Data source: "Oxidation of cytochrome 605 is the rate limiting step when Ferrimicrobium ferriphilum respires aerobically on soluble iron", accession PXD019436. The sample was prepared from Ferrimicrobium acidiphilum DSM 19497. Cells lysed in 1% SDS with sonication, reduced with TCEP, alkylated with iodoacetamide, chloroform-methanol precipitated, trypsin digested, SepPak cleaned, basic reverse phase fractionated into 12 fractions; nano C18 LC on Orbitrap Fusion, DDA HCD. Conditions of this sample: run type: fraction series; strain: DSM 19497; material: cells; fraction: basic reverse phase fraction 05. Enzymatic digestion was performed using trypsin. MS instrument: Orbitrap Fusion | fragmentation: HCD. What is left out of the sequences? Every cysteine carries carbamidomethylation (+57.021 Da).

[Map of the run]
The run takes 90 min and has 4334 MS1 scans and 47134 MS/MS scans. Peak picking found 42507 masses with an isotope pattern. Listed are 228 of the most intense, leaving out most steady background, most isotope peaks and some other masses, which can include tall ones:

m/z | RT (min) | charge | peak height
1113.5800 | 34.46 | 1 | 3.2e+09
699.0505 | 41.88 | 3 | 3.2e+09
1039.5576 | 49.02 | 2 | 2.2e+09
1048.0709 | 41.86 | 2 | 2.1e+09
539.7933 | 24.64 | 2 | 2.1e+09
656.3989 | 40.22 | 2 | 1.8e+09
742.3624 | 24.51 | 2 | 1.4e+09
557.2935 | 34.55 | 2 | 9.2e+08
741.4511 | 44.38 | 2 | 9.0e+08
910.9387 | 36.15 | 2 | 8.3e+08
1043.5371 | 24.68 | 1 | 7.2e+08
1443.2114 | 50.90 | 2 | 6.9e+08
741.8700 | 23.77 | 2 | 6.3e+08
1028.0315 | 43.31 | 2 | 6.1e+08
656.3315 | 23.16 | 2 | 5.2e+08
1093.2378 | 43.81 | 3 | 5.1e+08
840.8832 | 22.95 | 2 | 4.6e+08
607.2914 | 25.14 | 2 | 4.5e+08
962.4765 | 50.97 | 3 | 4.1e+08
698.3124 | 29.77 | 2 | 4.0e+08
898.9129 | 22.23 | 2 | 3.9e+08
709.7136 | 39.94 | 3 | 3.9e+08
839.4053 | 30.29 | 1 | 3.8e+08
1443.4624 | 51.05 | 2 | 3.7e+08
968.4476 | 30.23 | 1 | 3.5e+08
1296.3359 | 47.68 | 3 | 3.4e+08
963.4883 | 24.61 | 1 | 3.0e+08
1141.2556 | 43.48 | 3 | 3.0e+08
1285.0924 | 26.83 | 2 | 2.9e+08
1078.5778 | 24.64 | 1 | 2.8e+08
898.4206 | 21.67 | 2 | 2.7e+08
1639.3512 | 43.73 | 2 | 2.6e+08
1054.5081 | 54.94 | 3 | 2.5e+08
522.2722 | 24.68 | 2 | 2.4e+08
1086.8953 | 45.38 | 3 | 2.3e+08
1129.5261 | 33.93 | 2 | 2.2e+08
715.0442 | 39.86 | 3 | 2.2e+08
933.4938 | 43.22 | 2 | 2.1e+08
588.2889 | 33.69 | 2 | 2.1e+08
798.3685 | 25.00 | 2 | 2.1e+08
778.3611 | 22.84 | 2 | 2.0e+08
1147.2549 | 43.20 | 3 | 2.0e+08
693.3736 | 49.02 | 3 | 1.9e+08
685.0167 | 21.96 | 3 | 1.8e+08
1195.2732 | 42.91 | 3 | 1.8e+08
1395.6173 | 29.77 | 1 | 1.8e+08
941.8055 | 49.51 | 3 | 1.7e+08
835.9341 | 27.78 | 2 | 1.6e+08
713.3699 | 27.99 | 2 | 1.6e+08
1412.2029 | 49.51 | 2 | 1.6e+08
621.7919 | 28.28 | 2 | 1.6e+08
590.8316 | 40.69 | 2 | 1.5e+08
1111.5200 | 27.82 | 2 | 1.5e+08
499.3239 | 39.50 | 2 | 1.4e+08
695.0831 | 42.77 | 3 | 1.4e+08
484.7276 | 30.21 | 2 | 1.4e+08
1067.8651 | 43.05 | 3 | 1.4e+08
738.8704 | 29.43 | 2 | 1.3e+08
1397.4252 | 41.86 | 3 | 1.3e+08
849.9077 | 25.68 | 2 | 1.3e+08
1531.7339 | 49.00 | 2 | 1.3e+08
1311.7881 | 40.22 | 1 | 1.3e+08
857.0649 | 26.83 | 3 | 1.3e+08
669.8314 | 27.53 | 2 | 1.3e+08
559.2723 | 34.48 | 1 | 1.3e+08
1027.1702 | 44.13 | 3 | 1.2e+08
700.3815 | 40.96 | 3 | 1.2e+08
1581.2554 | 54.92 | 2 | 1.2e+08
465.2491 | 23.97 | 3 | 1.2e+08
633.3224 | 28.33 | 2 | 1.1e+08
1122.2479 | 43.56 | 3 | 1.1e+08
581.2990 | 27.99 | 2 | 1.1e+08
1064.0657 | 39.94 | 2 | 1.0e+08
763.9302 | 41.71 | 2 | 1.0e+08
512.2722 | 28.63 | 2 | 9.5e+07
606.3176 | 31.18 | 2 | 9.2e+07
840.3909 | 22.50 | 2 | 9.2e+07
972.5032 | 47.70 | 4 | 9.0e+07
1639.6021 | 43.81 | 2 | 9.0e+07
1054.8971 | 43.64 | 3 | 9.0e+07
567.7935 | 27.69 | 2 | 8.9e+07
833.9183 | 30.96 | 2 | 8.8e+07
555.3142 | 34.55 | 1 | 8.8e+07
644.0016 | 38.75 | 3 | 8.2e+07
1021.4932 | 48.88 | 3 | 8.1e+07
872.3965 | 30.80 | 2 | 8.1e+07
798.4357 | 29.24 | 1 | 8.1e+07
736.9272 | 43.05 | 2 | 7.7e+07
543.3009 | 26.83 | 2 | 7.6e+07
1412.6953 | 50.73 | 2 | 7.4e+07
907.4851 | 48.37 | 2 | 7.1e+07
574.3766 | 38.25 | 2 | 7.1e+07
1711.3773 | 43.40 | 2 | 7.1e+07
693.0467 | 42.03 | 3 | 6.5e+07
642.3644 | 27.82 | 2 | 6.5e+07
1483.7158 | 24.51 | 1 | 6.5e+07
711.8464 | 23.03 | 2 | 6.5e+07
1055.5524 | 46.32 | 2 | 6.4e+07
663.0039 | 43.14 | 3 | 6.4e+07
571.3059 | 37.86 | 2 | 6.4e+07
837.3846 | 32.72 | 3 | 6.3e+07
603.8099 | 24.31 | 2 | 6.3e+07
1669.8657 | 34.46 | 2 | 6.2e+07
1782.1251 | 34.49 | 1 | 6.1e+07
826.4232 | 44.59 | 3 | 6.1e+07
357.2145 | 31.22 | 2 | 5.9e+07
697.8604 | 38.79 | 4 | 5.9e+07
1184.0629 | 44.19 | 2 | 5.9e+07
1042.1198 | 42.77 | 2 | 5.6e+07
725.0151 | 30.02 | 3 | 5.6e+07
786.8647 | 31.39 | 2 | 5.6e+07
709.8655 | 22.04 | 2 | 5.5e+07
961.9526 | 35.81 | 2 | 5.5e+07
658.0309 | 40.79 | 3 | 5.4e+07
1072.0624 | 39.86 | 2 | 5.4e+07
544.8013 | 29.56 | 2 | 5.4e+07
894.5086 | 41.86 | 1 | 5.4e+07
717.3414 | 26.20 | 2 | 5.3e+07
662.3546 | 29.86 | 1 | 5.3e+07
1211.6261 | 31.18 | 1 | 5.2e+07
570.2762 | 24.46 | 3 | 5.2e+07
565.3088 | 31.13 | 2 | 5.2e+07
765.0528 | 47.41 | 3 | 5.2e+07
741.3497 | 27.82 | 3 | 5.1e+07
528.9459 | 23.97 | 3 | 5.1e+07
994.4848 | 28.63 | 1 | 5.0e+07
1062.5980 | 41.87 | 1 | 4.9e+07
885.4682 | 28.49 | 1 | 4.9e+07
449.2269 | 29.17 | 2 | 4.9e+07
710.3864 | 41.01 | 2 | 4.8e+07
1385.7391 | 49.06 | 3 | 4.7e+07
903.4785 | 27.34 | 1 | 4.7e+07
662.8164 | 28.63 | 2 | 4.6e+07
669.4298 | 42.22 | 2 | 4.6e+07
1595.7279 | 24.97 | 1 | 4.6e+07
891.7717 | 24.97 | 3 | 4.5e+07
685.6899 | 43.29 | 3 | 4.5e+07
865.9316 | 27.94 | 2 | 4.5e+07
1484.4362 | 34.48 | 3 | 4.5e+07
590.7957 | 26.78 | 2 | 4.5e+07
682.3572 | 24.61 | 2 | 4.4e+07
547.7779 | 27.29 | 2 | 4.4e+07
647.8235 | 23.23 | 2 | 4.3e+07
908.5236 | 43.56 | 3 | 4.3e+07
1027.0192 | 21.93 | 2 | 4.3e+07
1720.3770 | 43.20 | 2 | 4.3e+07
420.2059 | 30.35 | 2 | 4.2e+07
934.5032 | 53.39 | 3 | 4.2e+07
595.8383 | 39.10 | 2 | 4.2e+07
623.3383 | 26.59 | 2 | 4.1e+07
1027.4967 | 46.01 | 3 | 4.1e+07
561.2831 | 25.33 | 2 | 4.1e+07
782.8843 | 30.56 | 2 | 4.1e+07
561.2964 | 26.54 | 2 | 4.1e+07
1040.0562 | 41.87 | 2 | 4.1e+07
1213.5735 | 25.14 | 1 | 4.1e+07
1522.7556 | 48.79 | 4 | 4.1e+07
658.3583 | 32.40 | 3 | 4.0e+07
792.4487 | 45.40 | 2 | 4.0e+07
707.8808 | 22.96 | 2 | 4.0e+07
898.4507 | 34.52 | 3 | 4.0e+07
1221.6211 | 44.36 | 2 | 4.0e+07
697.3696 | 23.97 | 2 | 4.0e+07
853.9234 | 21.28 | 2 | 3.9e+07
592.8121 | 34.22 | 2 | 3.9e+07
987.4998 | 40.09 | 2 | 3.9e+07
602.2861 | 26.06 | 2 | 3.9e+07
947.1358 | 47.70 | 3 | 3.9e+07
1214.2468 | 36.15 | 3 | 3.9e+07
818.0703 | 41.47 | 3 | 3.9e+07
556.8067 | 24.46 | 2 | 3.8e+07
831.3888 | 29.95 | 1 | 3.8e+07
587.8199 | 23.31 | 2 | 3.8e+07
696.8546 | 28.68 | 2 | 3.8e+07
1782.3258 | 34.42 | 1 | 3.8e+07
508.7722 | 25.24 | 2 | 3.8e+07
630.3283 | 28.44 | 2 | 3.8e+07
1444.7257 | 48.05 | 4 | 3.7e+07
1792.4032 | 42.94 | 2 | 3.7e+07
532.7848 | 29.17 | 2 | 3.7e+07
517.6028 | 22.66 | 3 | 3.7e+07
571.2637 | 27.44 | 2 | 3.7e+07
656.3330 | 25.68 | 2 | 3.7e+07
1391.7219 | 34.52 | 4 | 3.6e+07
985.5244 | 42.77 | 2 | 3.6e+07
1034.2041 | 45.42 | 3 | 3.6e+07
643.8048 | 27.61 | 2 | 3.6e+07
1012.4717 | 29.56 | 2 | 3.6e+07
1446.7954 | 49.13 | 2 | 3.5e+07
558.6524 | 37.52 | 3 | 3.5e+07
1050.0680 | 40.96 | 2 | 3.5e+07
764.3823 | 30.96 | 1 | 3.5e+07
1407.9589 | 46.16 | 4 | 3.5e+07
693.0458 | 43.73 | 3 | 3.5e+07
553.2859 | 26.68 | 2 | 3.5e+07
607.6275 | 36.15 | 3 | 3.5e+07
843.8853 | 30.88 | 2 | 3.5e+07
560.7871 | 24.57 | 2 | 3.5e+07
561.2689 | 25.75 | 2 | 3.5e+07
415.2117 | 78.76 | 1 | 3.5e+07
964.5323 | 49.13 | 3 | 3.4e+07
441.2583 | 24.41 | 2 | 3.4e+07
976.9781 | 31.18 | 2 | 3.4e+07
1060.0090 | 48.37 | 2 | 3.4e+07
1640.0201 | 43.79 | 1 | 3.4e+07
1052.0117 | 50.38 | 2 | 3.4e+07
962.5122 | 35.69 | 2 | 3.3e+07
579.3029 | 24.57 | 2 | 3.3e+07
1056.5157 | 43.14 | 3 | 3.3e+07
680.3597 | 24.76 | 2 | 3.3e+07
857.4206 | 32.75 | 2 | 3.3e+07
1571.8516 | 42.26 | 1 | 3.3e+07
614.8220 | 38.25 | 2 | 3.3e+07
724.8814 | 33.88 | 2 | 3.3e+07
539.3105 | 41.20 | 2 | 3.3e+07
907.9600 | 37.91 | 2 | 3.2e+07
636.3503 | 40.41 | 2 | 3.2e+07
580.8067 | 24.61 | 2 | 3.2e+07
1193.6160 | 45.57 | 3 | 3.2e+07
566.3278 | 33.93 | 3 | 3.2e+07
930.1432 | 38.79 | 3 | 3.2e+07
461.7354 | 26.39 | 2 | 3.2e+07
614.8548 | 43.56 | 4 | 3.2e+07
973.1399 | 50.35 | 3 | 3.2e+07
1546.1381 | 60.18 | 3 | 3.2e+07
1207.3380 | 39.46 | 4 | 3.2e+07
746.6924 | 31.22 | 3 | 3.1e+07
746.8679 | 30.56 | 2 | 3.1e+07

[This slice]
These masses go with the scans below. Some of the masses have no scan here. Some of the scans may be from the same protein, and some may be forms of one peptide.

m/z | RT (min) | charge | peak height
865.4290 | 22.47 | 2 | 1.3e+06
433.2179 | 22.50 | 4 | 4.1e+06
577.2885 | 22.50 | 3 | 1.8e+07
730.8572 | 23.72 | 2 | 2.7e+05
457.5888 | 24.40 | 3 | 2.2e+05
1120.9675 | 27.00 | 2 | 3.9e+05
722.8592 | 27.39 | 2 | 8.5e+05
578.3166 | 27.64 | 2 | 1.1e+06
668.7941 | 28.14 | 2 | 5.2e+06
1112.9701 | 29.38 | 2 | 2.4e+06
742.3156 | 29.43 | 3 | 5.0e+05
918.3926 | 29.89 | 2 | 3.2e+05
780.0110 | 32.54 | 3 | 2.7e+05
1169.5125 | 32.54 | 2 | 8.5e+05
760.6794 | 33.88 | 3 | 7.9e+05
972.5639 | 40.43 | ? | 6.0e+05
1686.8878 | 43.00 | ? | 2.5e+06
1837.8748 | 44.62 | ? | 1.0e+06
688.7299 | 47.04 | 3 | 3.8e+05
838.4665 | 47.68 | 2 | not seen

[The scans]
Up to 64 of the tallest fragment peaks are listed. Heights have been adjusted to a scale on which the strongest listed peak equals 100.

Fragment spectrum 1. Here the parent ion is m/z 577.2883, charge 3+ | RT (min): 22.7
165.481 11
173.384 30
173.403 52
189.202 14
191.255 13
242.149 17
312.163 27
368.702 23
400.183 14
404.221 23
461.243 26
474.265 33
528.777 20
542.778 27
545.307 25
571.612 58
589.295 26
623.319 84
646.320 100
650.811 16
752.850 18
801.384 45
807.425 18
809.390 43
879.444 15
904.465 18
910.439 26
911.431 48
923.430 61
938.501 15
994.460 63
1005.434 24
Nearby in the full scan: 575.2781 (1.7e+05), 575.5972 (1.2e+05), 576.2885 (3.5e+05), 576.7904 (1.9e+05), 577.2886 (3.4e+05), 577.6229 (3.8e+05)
Assigned peaks:
y4 474.265
y5 589.295
y6 646.320
y7 809.390
y8 923.430
y9 994.460
y14 2+ 801.384
b5 623.319
b5 2+ 312.163
b6 2+ 368.702
b7 807.425
b7 2+ 404.221
b8 2+ 461.243
b9 2+ 542.778
b8-NH3 904.465
p-NH3 3+ 571.612
Proposed peptides: {"KVEEHIANYGDGIER": "99%"}
Source protein: Glutamine synthetase (glnII, A0A0D8FUH5)

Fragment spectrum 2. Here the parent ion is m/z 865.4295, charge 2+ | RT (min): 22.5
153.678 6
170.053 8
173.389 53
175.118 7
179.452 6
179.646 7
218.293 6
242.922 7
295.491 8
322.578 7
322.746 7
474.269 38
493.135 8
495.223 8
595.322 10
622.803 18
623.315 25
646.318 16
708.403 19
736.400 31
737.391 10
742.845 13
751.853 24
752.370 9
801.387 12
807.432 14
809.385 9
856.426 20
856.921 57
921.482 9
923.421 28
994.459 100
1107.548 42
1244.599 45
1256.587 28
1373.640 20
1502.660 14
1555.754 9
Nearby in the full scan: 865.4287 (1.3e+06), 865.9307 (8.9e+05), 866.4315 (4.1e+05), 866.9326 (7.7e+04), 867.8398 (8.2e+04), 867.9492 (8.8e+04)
Same neutral mass as scan 1, in a different charge state and at about the same time. The peaks in common include scan 1's b5, b7, y4, y6, y7, y8, y9 and y14 2+.
Assigned peaks:
y1 175.118
y4 474.269
y6 646.318
y7 809.385
y8 923.421
y9 994.459
y10 1107.548
y11 1244.599
y11 2+ 622.803
y12 1373.640
y13 1502.660
y13 2+ 751.853
y14 2+ 801.387
b5 623.315
b6 736.400
b7 807.432
b8 921.482
b11 1256.587
b14 1555.754
y13-H2O 2+ 742.845
a5 595.322
a6 708.403
p-H2O 2+ 856.426
p-NH3 2+ 856.921
internal VEEH 495.223
Proposed peptides: {"KVEEHIANYGDGIER": "99%"}
Source protein: Glutamine synthetase (glnII, A0A0D8FUH5)

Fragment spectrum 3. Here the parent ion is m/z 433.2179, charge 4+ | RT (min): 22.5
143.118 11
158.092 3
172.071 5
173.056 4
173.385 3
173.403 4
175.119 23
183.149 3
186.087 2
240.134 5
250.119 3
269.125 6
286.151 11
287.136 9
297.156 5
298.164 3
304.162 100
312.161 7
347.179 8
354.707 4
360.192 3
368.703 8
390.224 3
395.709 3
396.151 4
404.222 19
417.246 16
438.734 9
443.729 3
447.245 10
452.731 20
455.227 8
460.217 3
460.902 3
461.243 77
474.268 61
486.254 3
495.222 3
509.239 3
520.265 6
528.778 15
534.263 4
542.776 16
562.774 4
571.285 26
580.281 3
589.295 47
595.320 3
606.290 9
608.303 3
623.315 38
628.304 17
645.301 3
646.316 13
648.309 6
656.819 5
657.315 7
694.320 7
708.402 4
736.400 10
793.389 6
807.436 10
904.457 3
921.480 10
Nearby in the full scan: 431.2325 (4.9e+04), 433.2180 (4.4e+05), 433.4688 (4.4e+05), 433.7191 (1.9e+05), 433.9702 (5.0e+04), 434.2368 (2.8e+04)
Same neutral mass as scan 1, in a different charge state and at about the same time. Recurring here: that scan's b6 2+, b7, b7 2+, b8 2+, b9 2+, y4, y5 and y6.
Assigned peaks:
y1 175.119
y2 304.162
y3 417.246
y4 474.268
y5 589.295
y6 646.316
b4 486.254
b5 623.315
b5 2+ 312.161
b6 736.400
b6 2+ 368.703
b7 807.436
b7 2+ 404.222
b8 921.480
b8 2+ 461.243
b9 2+ 542.776
b10 2+ 571.285
b12 2+ 657.315
y1-NH3 158.092
y2-H2O 286.151
y2-NH3 287.136
y6-H2O 628.304
b5-NH3 606.290
b6-NH3 2+ 360.192
b7-NH3 2+ 395.709
b8-NH3 904.457
b8-NH3 2+ 452.731
b9-NH3 2+ 534.263
b10-NH3 2+ 562.774
b12-H2O 2+ 648.309
a5 595.320
a6 708.402
internal GD 173.056
internal AN 186.087
internal EEH 396.151
internal VEEH 495.222
internal EEHI 509.239
Proposed peptides: {"KVEEHIANYGDGIER": "99%"}
Source protein: Glutamine synthetase (glnII, A0A0D8FUH5)

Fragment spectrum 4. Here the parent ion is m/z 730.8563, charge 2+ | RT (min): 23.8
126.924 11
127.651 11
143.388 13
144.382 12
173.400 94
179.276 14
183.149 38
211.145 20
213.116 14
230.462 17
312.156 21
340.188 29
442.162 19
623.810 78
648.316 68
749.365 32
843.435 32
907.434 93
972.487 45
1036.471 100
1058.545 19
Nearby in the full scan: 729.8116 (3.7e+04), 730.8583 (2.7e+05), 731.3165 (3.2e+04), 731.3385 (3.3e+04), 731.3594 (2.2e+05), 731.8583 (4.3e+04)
Assigned peaks:
y6 648.316
y7 749.365
y9 907.434
y10 1036.471
y12 2+ 623.810
b3 312.156
y9-CH4SO 843.435
internal PI-CO 183.149
internal PI 211.145
internal PIE 340.188
Proposed peptides: {"VDPIEGTTPTAM[Oxidation]GR": "85%"}
Source protein: Fructose-1,6-bisphosphatase (glpX, A0A0D8FX58)

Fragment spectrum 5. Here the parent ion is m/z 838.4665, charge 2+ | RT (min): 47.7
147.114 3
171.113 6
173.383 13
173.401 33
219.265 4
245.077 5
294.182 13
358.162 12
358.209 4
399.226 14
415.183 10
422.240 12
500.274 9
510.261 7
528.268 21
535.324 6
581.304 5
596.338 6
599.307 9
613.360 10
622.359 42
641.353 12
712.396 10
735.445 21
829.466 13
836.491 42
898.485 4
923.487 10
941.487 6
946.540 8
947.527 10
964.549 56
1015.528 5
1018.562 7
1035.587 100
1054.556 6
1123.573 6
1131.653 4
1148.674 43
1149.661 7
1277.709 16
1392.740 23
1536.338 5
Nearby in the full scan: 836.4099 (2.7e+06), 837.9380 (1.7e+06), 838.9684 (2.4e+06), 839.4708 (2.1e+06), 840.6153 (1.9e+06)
Assigned peaks:
y1 147.114
y2 294.182
y3 422.240
y4 535.324
y5 622.359
y6 735.445
y7 836.491
y8 964.549
y9 1035.587
y10 1148.674
y11 1277.709
y12 1392.740
b2 171.113
b4 399.226
b5 528.268
b6 641.353
b7 712.396
b9 941.487
y8-H2O 946.540
y8-NH3 947.527
y9-NH3 1018.562
y10-NH3 1131.653
b5-H2O 510.261
b9-H2O 923.487
a5 500.274
a6 613.360
p-H2O 2+ 829.466
internal DE 245.077
internal LDE 358.162
internal GLDE 415.183
Proposed peptides: {"LGLDELAQTISLQFK": "99%"}
Source protein: assimilatory sulfite reductase (ferredoxin) (cysI, A0A0D8FR12)

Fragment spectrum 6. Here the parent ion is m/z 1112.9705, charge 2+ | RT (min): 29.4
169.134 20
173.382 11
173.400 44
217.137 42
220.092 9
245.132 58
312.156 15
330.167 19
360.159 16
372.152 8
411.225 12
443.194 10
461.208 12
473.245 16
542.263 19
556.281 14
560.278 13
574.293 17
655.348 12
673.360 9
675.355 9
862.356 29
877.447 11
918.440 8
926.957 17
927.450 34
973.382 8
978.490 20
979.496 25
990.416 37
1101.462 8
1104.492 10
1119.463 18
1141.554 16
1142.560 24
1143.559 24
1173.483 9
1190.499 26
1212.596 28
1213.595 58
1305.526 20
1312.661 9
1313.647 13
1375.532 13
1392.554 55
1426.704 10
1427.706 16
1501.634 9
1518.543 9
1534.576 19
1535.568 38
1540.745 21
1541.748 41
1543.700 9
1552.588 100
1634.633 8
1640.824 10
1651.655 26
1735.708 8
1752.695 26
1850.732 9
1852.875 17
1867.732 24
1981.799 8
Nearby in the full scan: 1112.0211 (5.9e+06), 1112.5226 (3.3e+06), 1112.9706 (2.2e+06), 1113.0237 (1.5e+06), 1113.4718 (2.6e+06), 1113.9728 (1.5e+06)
Assigned peaks:
y2 220.092
y8 862.356
y10 990.416
y11 1119.463
y12 1190.499
y13 1305.526
y14 1392.554
y15 1552.588
y16 1651.655
y17 1752.695
y18 1867.732
b2 245.132
b4 473.245
b5 574.293
b6 673.360
y10-NH3 973.382
y14-NH3 1375.532
y15-H2O 1534.576
y15-NH3 1535.568
y16-NH3 1634.633
b5-H2O 556.281
b6-H2O 655.348
a2 217.137
internal IDT-H2O 312.156
internal IDT 330.167
internal MID 360.159
internal MIDT 461.208
Proposed peptides: {"LMIDTVCSDAEGAHTSETSSN": "99%"}
Source protein: Glutamine synthetase (glnII, A0A0D8FUH5)

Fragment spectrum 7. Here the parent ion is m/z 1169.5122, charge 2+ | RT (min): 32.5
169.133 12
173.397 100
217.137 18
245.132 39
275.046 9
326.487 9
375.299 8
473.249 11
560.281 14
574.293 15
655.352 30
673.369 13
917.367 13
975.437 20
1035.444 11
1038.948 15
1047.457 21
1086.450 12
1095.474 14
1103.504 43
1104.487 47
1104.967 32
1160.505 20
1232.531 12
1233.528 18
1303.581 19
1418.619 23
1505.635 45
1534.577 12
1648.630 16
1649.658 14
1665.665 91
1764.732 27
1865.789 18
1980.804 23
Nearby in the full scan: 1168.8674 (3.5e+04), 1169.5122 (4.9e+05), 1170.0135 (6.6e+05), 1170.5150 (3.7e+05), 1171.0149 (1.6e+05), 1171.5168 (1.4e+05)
Compared with scan 6, this peptide measures about 113.08 Da heavier. Recurring here: that scan's b2, b4, b5 and b6. Moved by the same mass: scan 6's y8 to 975.437 (y9 here), y10 to 1103.504 (y11 here), y11 to 1232.531 (y12 here), y12 to 1303.581 (y13 here), y13 to 1418.619 (y14 here).
Assigned peaks:
y9 975.437
y11 1103.504
y12 1232.531
y13 1303.581
y14 1418.619
y15 1505.635
y16 1665.665
y17 1764.732
y18 1865.789
y19 1980.804
y20 2+ 1047.457
b2 245.132
b4 473.249
b5 574.293
b6 673.369
b9 1035.444
y11-NH3 1086.450
y16-NH3 1648.630
y20-NH3 2+ 1038.948
b6-H2O 655.352
a2 217.137
p-H2O 2+ 1160.505
y12 13C 1233.528
Proposed peptides: {"LMIDTVCSDAEGAHTSETSSNL": "99%"}
Source protein: Glutamine synthetase (glnII, A0A0D8FUH5)

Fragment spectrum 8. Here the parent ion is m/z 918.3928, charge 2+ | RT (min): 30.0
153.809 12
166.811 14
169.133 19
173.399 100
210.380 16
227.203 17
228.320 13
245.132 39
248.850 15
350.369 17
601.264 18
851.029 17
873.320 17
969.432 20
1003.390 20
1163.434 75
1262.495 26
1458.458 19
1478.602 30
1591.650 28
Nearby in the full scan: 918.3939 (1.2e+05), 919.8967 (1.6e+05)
Relative to scan 6, the neutral mass is about 389.16 Da lighter. Shared peaks include that scan's b2. Shifted by that mass: scan 6's y10 to 601.264 (y6 here), y14 to 1003.390 (y10 here), y15 to 1163.434 (y11 here), y16 to 1262.495 (y12 here).
Assigned peaks:
y6 601.264
y10 1003.390
y11 1163.434
y12 1262.495
y15 1591.650
b2 245.132
Proposed peptides: {"LMIDTVCSDAEGAHTSE": "90%"}
Source protein: Glutamine synthetase (glnII, A0A0D8FUH5)

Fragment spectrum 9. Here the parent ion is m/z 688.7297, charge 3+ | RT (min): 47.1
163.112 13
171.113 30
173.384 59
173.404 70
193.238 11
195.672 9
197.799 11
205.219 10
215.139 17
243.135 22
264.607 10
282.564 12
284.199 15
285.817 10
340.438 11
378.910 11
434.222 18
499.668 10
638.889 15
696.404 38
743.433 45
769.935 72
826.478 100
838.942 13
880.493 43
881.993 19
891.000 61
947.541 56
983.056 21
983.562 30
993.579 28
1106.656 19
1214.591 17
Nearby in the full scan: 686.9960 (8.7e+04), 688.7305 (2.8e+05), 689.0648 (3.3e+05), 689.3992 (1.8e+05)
Assigned peaks:
y4 434.222
y7 743.433
y8 880.493
y9 993.579
y10 1106.656
y12 2+ 638.889
y13 2+ 696.404
y14 2+ 769.935
y15 2+ 826.478
y16 2+ 891.000
y17 2+ 947.541
y18 2+ 983.056
b2 171.113
b3 284.199
y16-H2O 2+ 881.993
internal LE-CO 215.139
internal LE 243.135
y18 2+ 13C 983.562
Proposed peptides: {"VALELFDGLLLHPLVGETK": "99%"}
Source protein: Sulfate adenylyltransferase (sat, A0A0D8FQM6)

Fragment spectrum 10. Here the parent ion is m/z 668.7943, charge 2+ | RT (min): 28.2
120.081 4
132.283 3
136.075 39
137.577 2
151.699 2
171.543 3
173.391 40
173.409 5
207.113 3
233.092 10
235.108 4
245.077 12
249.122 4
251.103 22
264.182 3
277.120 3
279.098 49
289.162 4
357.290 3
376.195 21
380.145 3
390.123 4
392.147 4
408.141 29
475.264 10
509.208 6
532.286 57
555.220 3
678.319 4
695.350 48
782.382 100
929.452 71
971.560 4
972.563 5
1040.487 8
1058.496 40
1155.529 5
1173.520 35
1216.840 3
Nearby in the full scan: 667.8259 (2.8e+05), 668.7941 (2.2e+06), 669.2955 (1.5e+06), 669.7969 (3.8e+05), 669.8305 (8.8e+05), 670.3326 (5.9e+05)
Assigned peaks:
y2 289.162
y3 376.195
y4 475.264
y5 532.286
y6 695.350
y7 782.382
y8 929.452
y9 1058.496
y10 1173.520
b2 279.098
b3 408.141
y6-NH3 678.319
y9-H2O 1040.487
a2 251.103
a3 380.145
internal FS-CO 207.113
internal FS 235.108
internal DE 245.077
internal EF-CO 249.122
internal EF 277.120
internal DEF 392.147
F immonium 120.081
Y immonium 136.075
Proposed peptides: {"YDEFSYGVSNR": "99%"}
Source protein: Glutamine synthetase (glnII, A0A0D8FUH5)

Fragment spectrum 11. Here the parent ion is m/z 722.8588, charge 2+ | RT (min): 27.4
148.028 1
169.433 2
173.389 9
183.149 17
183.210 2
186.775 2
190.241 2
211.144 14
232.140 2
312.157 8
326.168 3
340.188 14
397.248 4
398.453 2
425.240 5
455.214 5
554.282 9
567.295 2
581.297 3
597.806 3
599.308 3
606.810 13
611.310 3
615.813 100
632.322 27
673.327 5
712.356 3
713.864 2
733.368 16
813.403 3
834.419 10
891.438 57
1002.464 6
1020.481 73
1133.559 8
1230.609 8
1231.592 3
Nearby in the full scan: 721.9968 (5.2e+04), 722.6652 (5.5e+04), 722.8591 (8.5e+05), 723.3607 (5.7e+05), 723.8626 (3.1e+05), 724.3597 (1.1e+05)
Compared with scan 4, this peptide measures about 16.00 Da lighter. Recurring here: that scan's b3. Shifted by that mass, divided by the ion's charge: scan 4's y6 to 632.322, y7 to 733.368, y9 to 891.438, y10 to 1020.481, y12 2+ to 615.813.
Assigned peaks:
y2 232.140
y6 632.322
y7 733.368
y8 834.419
y9 891.438
y10 1020.481
y11 1133.559
y12 1230.609
y12 2+ 615.813
y13 2+ 673.327
b3 312.157
b4 425.240
b5 554.282
b6 611.310
b7 712.356
b8 813.403
y10-H2O 1002.464
y12-H2O 2+ 606.810
a4 397.248
p-H2O 2+ 713.864
internal PI-CO 183.149
internal PI 211.144
internal PIE 340.188
internal DPIE 455.214
internal PIEGTT 599.308
Proposed peptides: {"VDPIEGTTPTAMGR": "99%"}
Source protein: Fructose-1,6-bisphosphatase (glpX, A0A0D8FX58)

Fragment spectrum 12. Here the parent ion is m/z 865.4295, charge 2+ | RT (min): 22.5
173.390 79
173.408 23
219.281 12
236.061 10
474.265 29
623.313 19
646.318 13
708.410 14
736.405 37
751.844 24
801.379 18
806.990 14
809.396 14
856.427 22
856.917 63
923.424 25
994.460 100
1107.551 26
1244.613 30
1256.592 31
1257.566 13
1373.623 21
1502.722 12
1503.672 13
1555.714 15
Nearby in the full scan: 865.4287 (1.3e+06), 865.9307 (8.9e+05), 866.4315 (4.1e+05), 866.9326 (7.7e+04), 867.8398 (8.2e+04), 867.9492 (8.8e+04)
Same precursor as scan 2 and at about the same time. Shared peaks include that scan's y6, y8, y9, y10, y11, y12, y13 2+ and y14 2+.
Assigned peaks:
y4 474.265
y6 646.318
y8 923.424
y9 994.460
y10 1107.551
y11 1244.613
y12 1373.623
y13 2+ 751.844
y14 2+ 801.379
b5 623.313
b6 736.405
b11 1256.592
b14 1555.714
p-H2O 2+ 856.427
p-NH3 2+ 856.917
Proposed peptides: {"KVEEHIANYGDGIER": "99%"}
Source protein: Glutamine synthetase (glnII, A0A0D8FUH5)

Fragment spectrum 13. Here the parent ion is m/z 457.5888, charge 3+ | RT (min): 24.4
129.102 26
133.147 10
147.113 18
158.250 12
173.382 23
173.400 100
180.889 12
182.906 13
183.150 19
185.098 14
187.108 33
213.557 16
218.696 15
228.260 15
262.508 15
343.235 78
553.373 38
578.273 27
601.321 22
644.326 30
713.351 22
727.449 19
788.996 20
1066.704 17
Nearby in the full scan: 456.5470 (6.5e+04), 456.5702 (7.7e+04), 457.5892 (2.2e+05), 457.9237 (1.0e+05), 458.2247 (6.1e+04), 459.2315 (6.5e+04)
Assigned peaks:
y1 147.113
y3 343.235
y5 553.373
b6 644.326
y1-H2O 129.102
b7-H2O 713.351
Proposed peptides: {"SKAELDSSPIPVK": "90%"}
Source protein: Uncharacterized protein (FEAC_06840, A0A0D8FWA8)

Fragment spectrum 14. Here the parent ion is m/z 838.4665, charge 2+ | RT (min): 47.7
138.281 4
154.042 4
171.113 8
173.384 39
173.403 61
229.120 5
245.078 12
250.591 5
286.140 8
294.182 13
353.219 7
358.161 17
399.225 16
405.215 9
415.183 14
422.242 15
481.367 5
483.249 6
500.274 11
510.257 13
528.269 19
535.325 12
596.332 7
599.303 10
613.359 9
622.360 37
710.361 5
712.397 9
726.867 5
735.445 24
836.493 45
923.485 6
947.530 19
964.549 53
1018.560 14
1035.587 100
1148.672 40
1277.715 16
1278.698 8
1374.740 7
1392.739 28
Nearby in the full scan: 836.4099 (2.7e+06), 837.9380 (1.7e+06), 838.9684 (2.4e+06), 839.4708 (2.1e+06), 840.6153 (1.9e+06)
Same precursor as scan 5 and at about the same time. The peaks in common include that scan's y5, y6, y7, y8, y9, y10, y11 and y12.
Assigned peaks:
y2 294.182
y3 422.242
y4 535.325
y5 622.360
y6 735.445
y7 836.493
y8 964.549
y9 1035.587
y10 1148.672
y11 1277.715
y12 1392.739
b2 171.113
b4 399.225
b5 528.269
b7 712.397
y3-NH3 405.215
y8-NH3 947.530
y9-NH3 1018.560
y12-H2O 1374.740
b5-H2O 510.257
b9-H2O 923.485
a5 500.274
internal LD 229.120
internal DE 245.078
internal GLD 286.140
internal LDE 358.161
internal GLDE 415.183
Proposed peptides: {"LGLDELAQTISLQFK": "99%"}
Source protein: assimilatory sulfite reductase (ferredoxin) (cysI, A0A0D8FR12)

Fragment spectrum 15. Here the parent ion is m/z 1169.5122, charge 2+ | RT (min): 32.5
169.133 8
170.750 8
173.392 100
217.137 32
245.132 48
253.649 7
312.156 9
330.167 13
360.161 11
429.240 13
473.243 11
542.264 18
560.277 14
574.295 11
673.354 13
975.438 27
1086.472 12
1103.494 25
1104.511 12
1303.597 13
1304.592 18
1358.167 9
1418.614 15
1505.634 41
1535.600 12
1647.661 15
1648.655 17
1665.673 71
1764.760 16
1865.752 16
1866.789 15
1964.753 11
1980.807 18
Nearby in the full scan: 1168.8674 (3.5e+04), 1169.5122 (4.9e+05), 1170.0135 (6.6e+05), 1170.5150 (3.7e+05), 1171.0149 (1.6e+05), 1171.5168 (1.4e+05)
The same precursor as scan 7 and at about the same time. Shared peaks include scan 7's y11, y13, y14, y15, y16, y17, y18 and y19.
Assigned peaks:
y9 975.438
y11 1103.494
y13 1303.597
y14 1418.614
y15 1505.634
y16 1665.673
y17 1764.760
y18 1865.752
y19 1980.807
b2 245.132
b4 473.243
b5 574.295
b6 673.354
y11-NH3 1086.472
y16-H2O 1647.661
y16-NH3 1648.655
a2 217.137
internal IDT-H2O 312.156
internal IDT 330.167
internal MID 360.161
y13 13C 1304.592
Proposed peptides: {"LMIDTVCSDAEGAHTSETSSNL": "90%"}
Source protein: Glutamine synthetase (glnII, A0A0D8FUH5)

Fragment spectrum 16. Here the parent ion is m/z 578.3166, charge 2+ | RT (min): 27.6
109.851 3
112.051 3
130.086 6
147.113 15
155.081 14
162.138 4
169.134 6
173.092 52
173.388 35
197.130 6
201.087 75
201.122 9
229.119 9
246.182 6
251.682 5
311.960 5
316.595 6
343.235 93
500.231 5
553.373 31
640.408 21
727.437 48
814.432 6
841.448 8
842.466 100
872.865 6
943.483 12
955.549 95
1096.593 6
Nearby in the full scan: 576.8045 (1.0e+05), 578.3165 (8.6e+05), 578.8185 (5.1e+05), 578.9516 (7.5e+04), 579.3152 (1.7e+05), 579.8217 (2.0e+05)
Against scan 13, this peptide measures about 215.13 Da lighter. Shared peaks include that scan's y1, y3 and y5.
Assigned peaks:
y1 147.113
y2 246.182
y3 343.235
y5 553.373
y6 640.408
y7 727.437
y8 842.466
y9 955.549
b2 201.087
y1-NH3 130.086
a2 173.092
internal PV-CO 169.134
internal PV 197.130
internal LD-CO 201.122
internal LD 229.119
Proposed peptides: {"AELDSSPIPVK": "99%"}
Source protein: Uncharacterized protein (FEAC_06840, A0A0D8FWA8)

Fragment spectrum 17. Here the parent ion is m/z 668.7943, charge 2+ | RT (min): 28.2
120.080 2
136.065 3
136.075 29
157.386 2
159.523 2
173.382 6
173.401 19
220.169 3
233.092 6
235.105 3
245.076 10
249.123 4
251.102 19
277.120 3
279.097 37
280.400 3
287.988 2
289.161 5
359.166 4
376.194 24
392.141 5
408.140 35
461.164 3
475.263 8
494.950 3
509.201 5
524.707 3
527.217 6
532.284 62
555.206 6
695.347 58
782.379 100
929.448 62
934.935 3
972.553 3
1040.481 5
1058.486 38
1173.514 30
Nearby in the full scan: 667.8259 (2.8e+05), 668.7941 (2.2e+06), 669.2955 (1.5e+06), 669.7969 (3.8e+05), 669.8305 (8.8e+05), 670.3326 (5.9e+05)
The same precursor as scan 10 and at about the same time. Shared peaks include scan 10's y3, y4, y5, y6, y7, y8, y9 and y10.
Assigned peaks:
y2 289.161
y3 376.194
y4 475.263
y5 532.284
y6 695.347
y7 782.379
y8 929.448
y9 1058.486
y10 1173.514
b2 279.097
b3 408.140
b4 555.206
y3-NH3 359.166
y9-H2O 1040.481
a2 251.102
a4 527.217
internal DE 245.076
internal EF-CO 249.123
internal EF 277.120
F immonium 120.080
Y immonium 136.075
Proposed peptides: {"YDEFSYGVSNR": "99%"}
Source protein: Glutamine synthetase (glnII, A0A0D8FUH5)

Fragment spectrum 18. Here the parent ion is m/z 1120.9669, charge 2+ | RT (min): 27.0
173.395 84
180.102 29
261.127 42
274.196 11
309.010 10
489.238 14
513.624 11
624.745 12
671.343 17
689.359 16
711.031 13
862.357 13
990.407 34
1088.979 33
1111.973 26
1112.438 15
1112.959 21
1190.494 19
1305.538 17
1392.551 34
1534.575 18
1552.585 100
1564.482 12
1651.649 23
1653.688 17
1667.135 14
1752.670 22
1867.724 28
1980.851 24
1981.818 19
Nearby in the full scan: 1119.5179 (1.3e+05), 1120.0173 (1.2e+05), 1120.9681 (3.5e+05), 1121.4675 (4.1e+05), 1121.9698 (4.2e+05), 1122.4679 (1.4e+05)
Compared with scan 6, this peptide measures about 15.99 Da heavier. The peaks in common include scan 6's y8, y10, y12, y14, y15, y16 and y18. Shifted by that mass: scan 6's b2 to 261.127, b4 to 489.238, b6 to 689.359.
Assigned peaks:
y8 862.357
y10 990.407
y12 1190.494
y14 1392.551
y15 1552.585
y16 1651.649
y18 1867.724
b2 261.127
b4 489.238
b6 689.359
y15-H2O 1534.575
b6-H2O 671.343
p-H2O 2+ 1111.973
Proposed peptides: {"LM[Oxidation]IDTVCSDAEGAHTSETSSN": "99%"}
Source protein: Glutamine synthetase (glnII, A0A0D8FUH5)

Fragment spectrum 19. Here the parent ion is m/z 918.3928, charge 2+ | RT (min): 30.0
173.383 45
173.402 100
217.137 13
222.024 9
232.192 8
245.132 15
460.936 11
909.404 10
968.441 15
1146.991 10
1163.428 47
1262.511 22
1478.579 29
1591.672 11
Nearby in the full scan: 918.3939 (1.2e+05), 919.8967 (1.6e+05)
Same precursor as scan 8 and at about the same time. Shared peaks include scan 8's b2, y11, y12 and y15.
Assigned peaks:
y11 1163.428
y12 1262.511
y14 1478.579
y15 1591.672
b2 245.132
a2 217.137
p-H2O 2+ 909.404
Proposed peptides: {"LMIDTVCSDAEGAHTSE": "90%"}
Source protein: Glutamine synthetase (glnII, A0A0D8FUH5)

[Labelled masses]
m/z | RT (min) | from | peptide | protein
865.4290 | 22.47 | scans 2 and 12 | KVEEHIANYGDGIER | glnII
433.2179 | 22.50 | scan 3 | KVEEHIANYGDGIER | glnII
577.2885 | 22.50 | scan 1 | KVEEHIANYGDGIER | glnII
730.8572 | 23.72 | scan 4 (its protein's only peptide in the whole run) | VDPIEGTTPTAM[Oxidation]GR | glpX (rests on one peptide)
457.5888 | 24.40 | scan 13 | SKAELDSSPIPVK | Uncharacterized protein (A0A0D8FWA8)
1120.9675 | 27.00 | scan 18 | LM[Oxidation]IDTVCSDAEGAHTSETSSN | glnII
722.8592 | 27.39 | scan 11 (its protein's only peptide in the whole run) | VDPIEGTTPTAMGR | glpX (rests on one peptide)
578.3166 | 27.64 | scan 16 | AELDSSPIPVK | Uncharacterized protein (A0A0D8FWA8)
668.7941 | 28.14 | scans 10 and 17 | YDEFSYGVSNR | glnII
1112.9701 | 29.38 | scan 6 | LMIDTVCSDAEGAHTSETSSN | glnII
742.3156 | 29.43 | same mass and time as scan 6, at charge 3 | LMIDTVCSDAEGAHTSETSSN | glnII
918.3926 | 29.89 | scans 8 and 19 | LMIDTVCSDAEGAHTSE | glnII
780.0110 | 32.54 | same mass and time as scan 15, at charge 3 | LMIDTVCSDAEGAHTSETSSNL | glnII
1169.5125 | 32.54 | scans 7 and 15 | LMIDTVCSDAEGAHTSETSSNL | glnII
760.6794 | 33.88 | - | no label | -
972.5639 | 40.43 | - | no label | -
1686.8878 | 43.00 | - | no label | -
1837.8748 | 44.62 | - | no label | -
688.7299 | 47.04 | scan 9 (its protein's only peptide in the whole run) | VALELFDGLLLHPLVGETK | sat (rests on one peptide)
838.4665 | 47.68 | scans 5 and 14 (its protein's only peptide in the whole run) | LGLDELAQTISLQFK | cysI (rests on one peptide)

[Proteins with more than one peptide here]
- Scans 1, 2, 3, 6, 7, 8, 10, 12, 15, 17, 18 and 19: 5 peptides of Glutamine synthetase (glnII, A0A0D8FUH5). These scans cover residues 252-266, 277-287 and 322-343 of its 347 residues.
- Scans 13 and 16: 2 peptides of Uncharacterized protein (FEAC_06840, A0A0D8FWA8). These scans cover residues 67-79 of its 113 residues.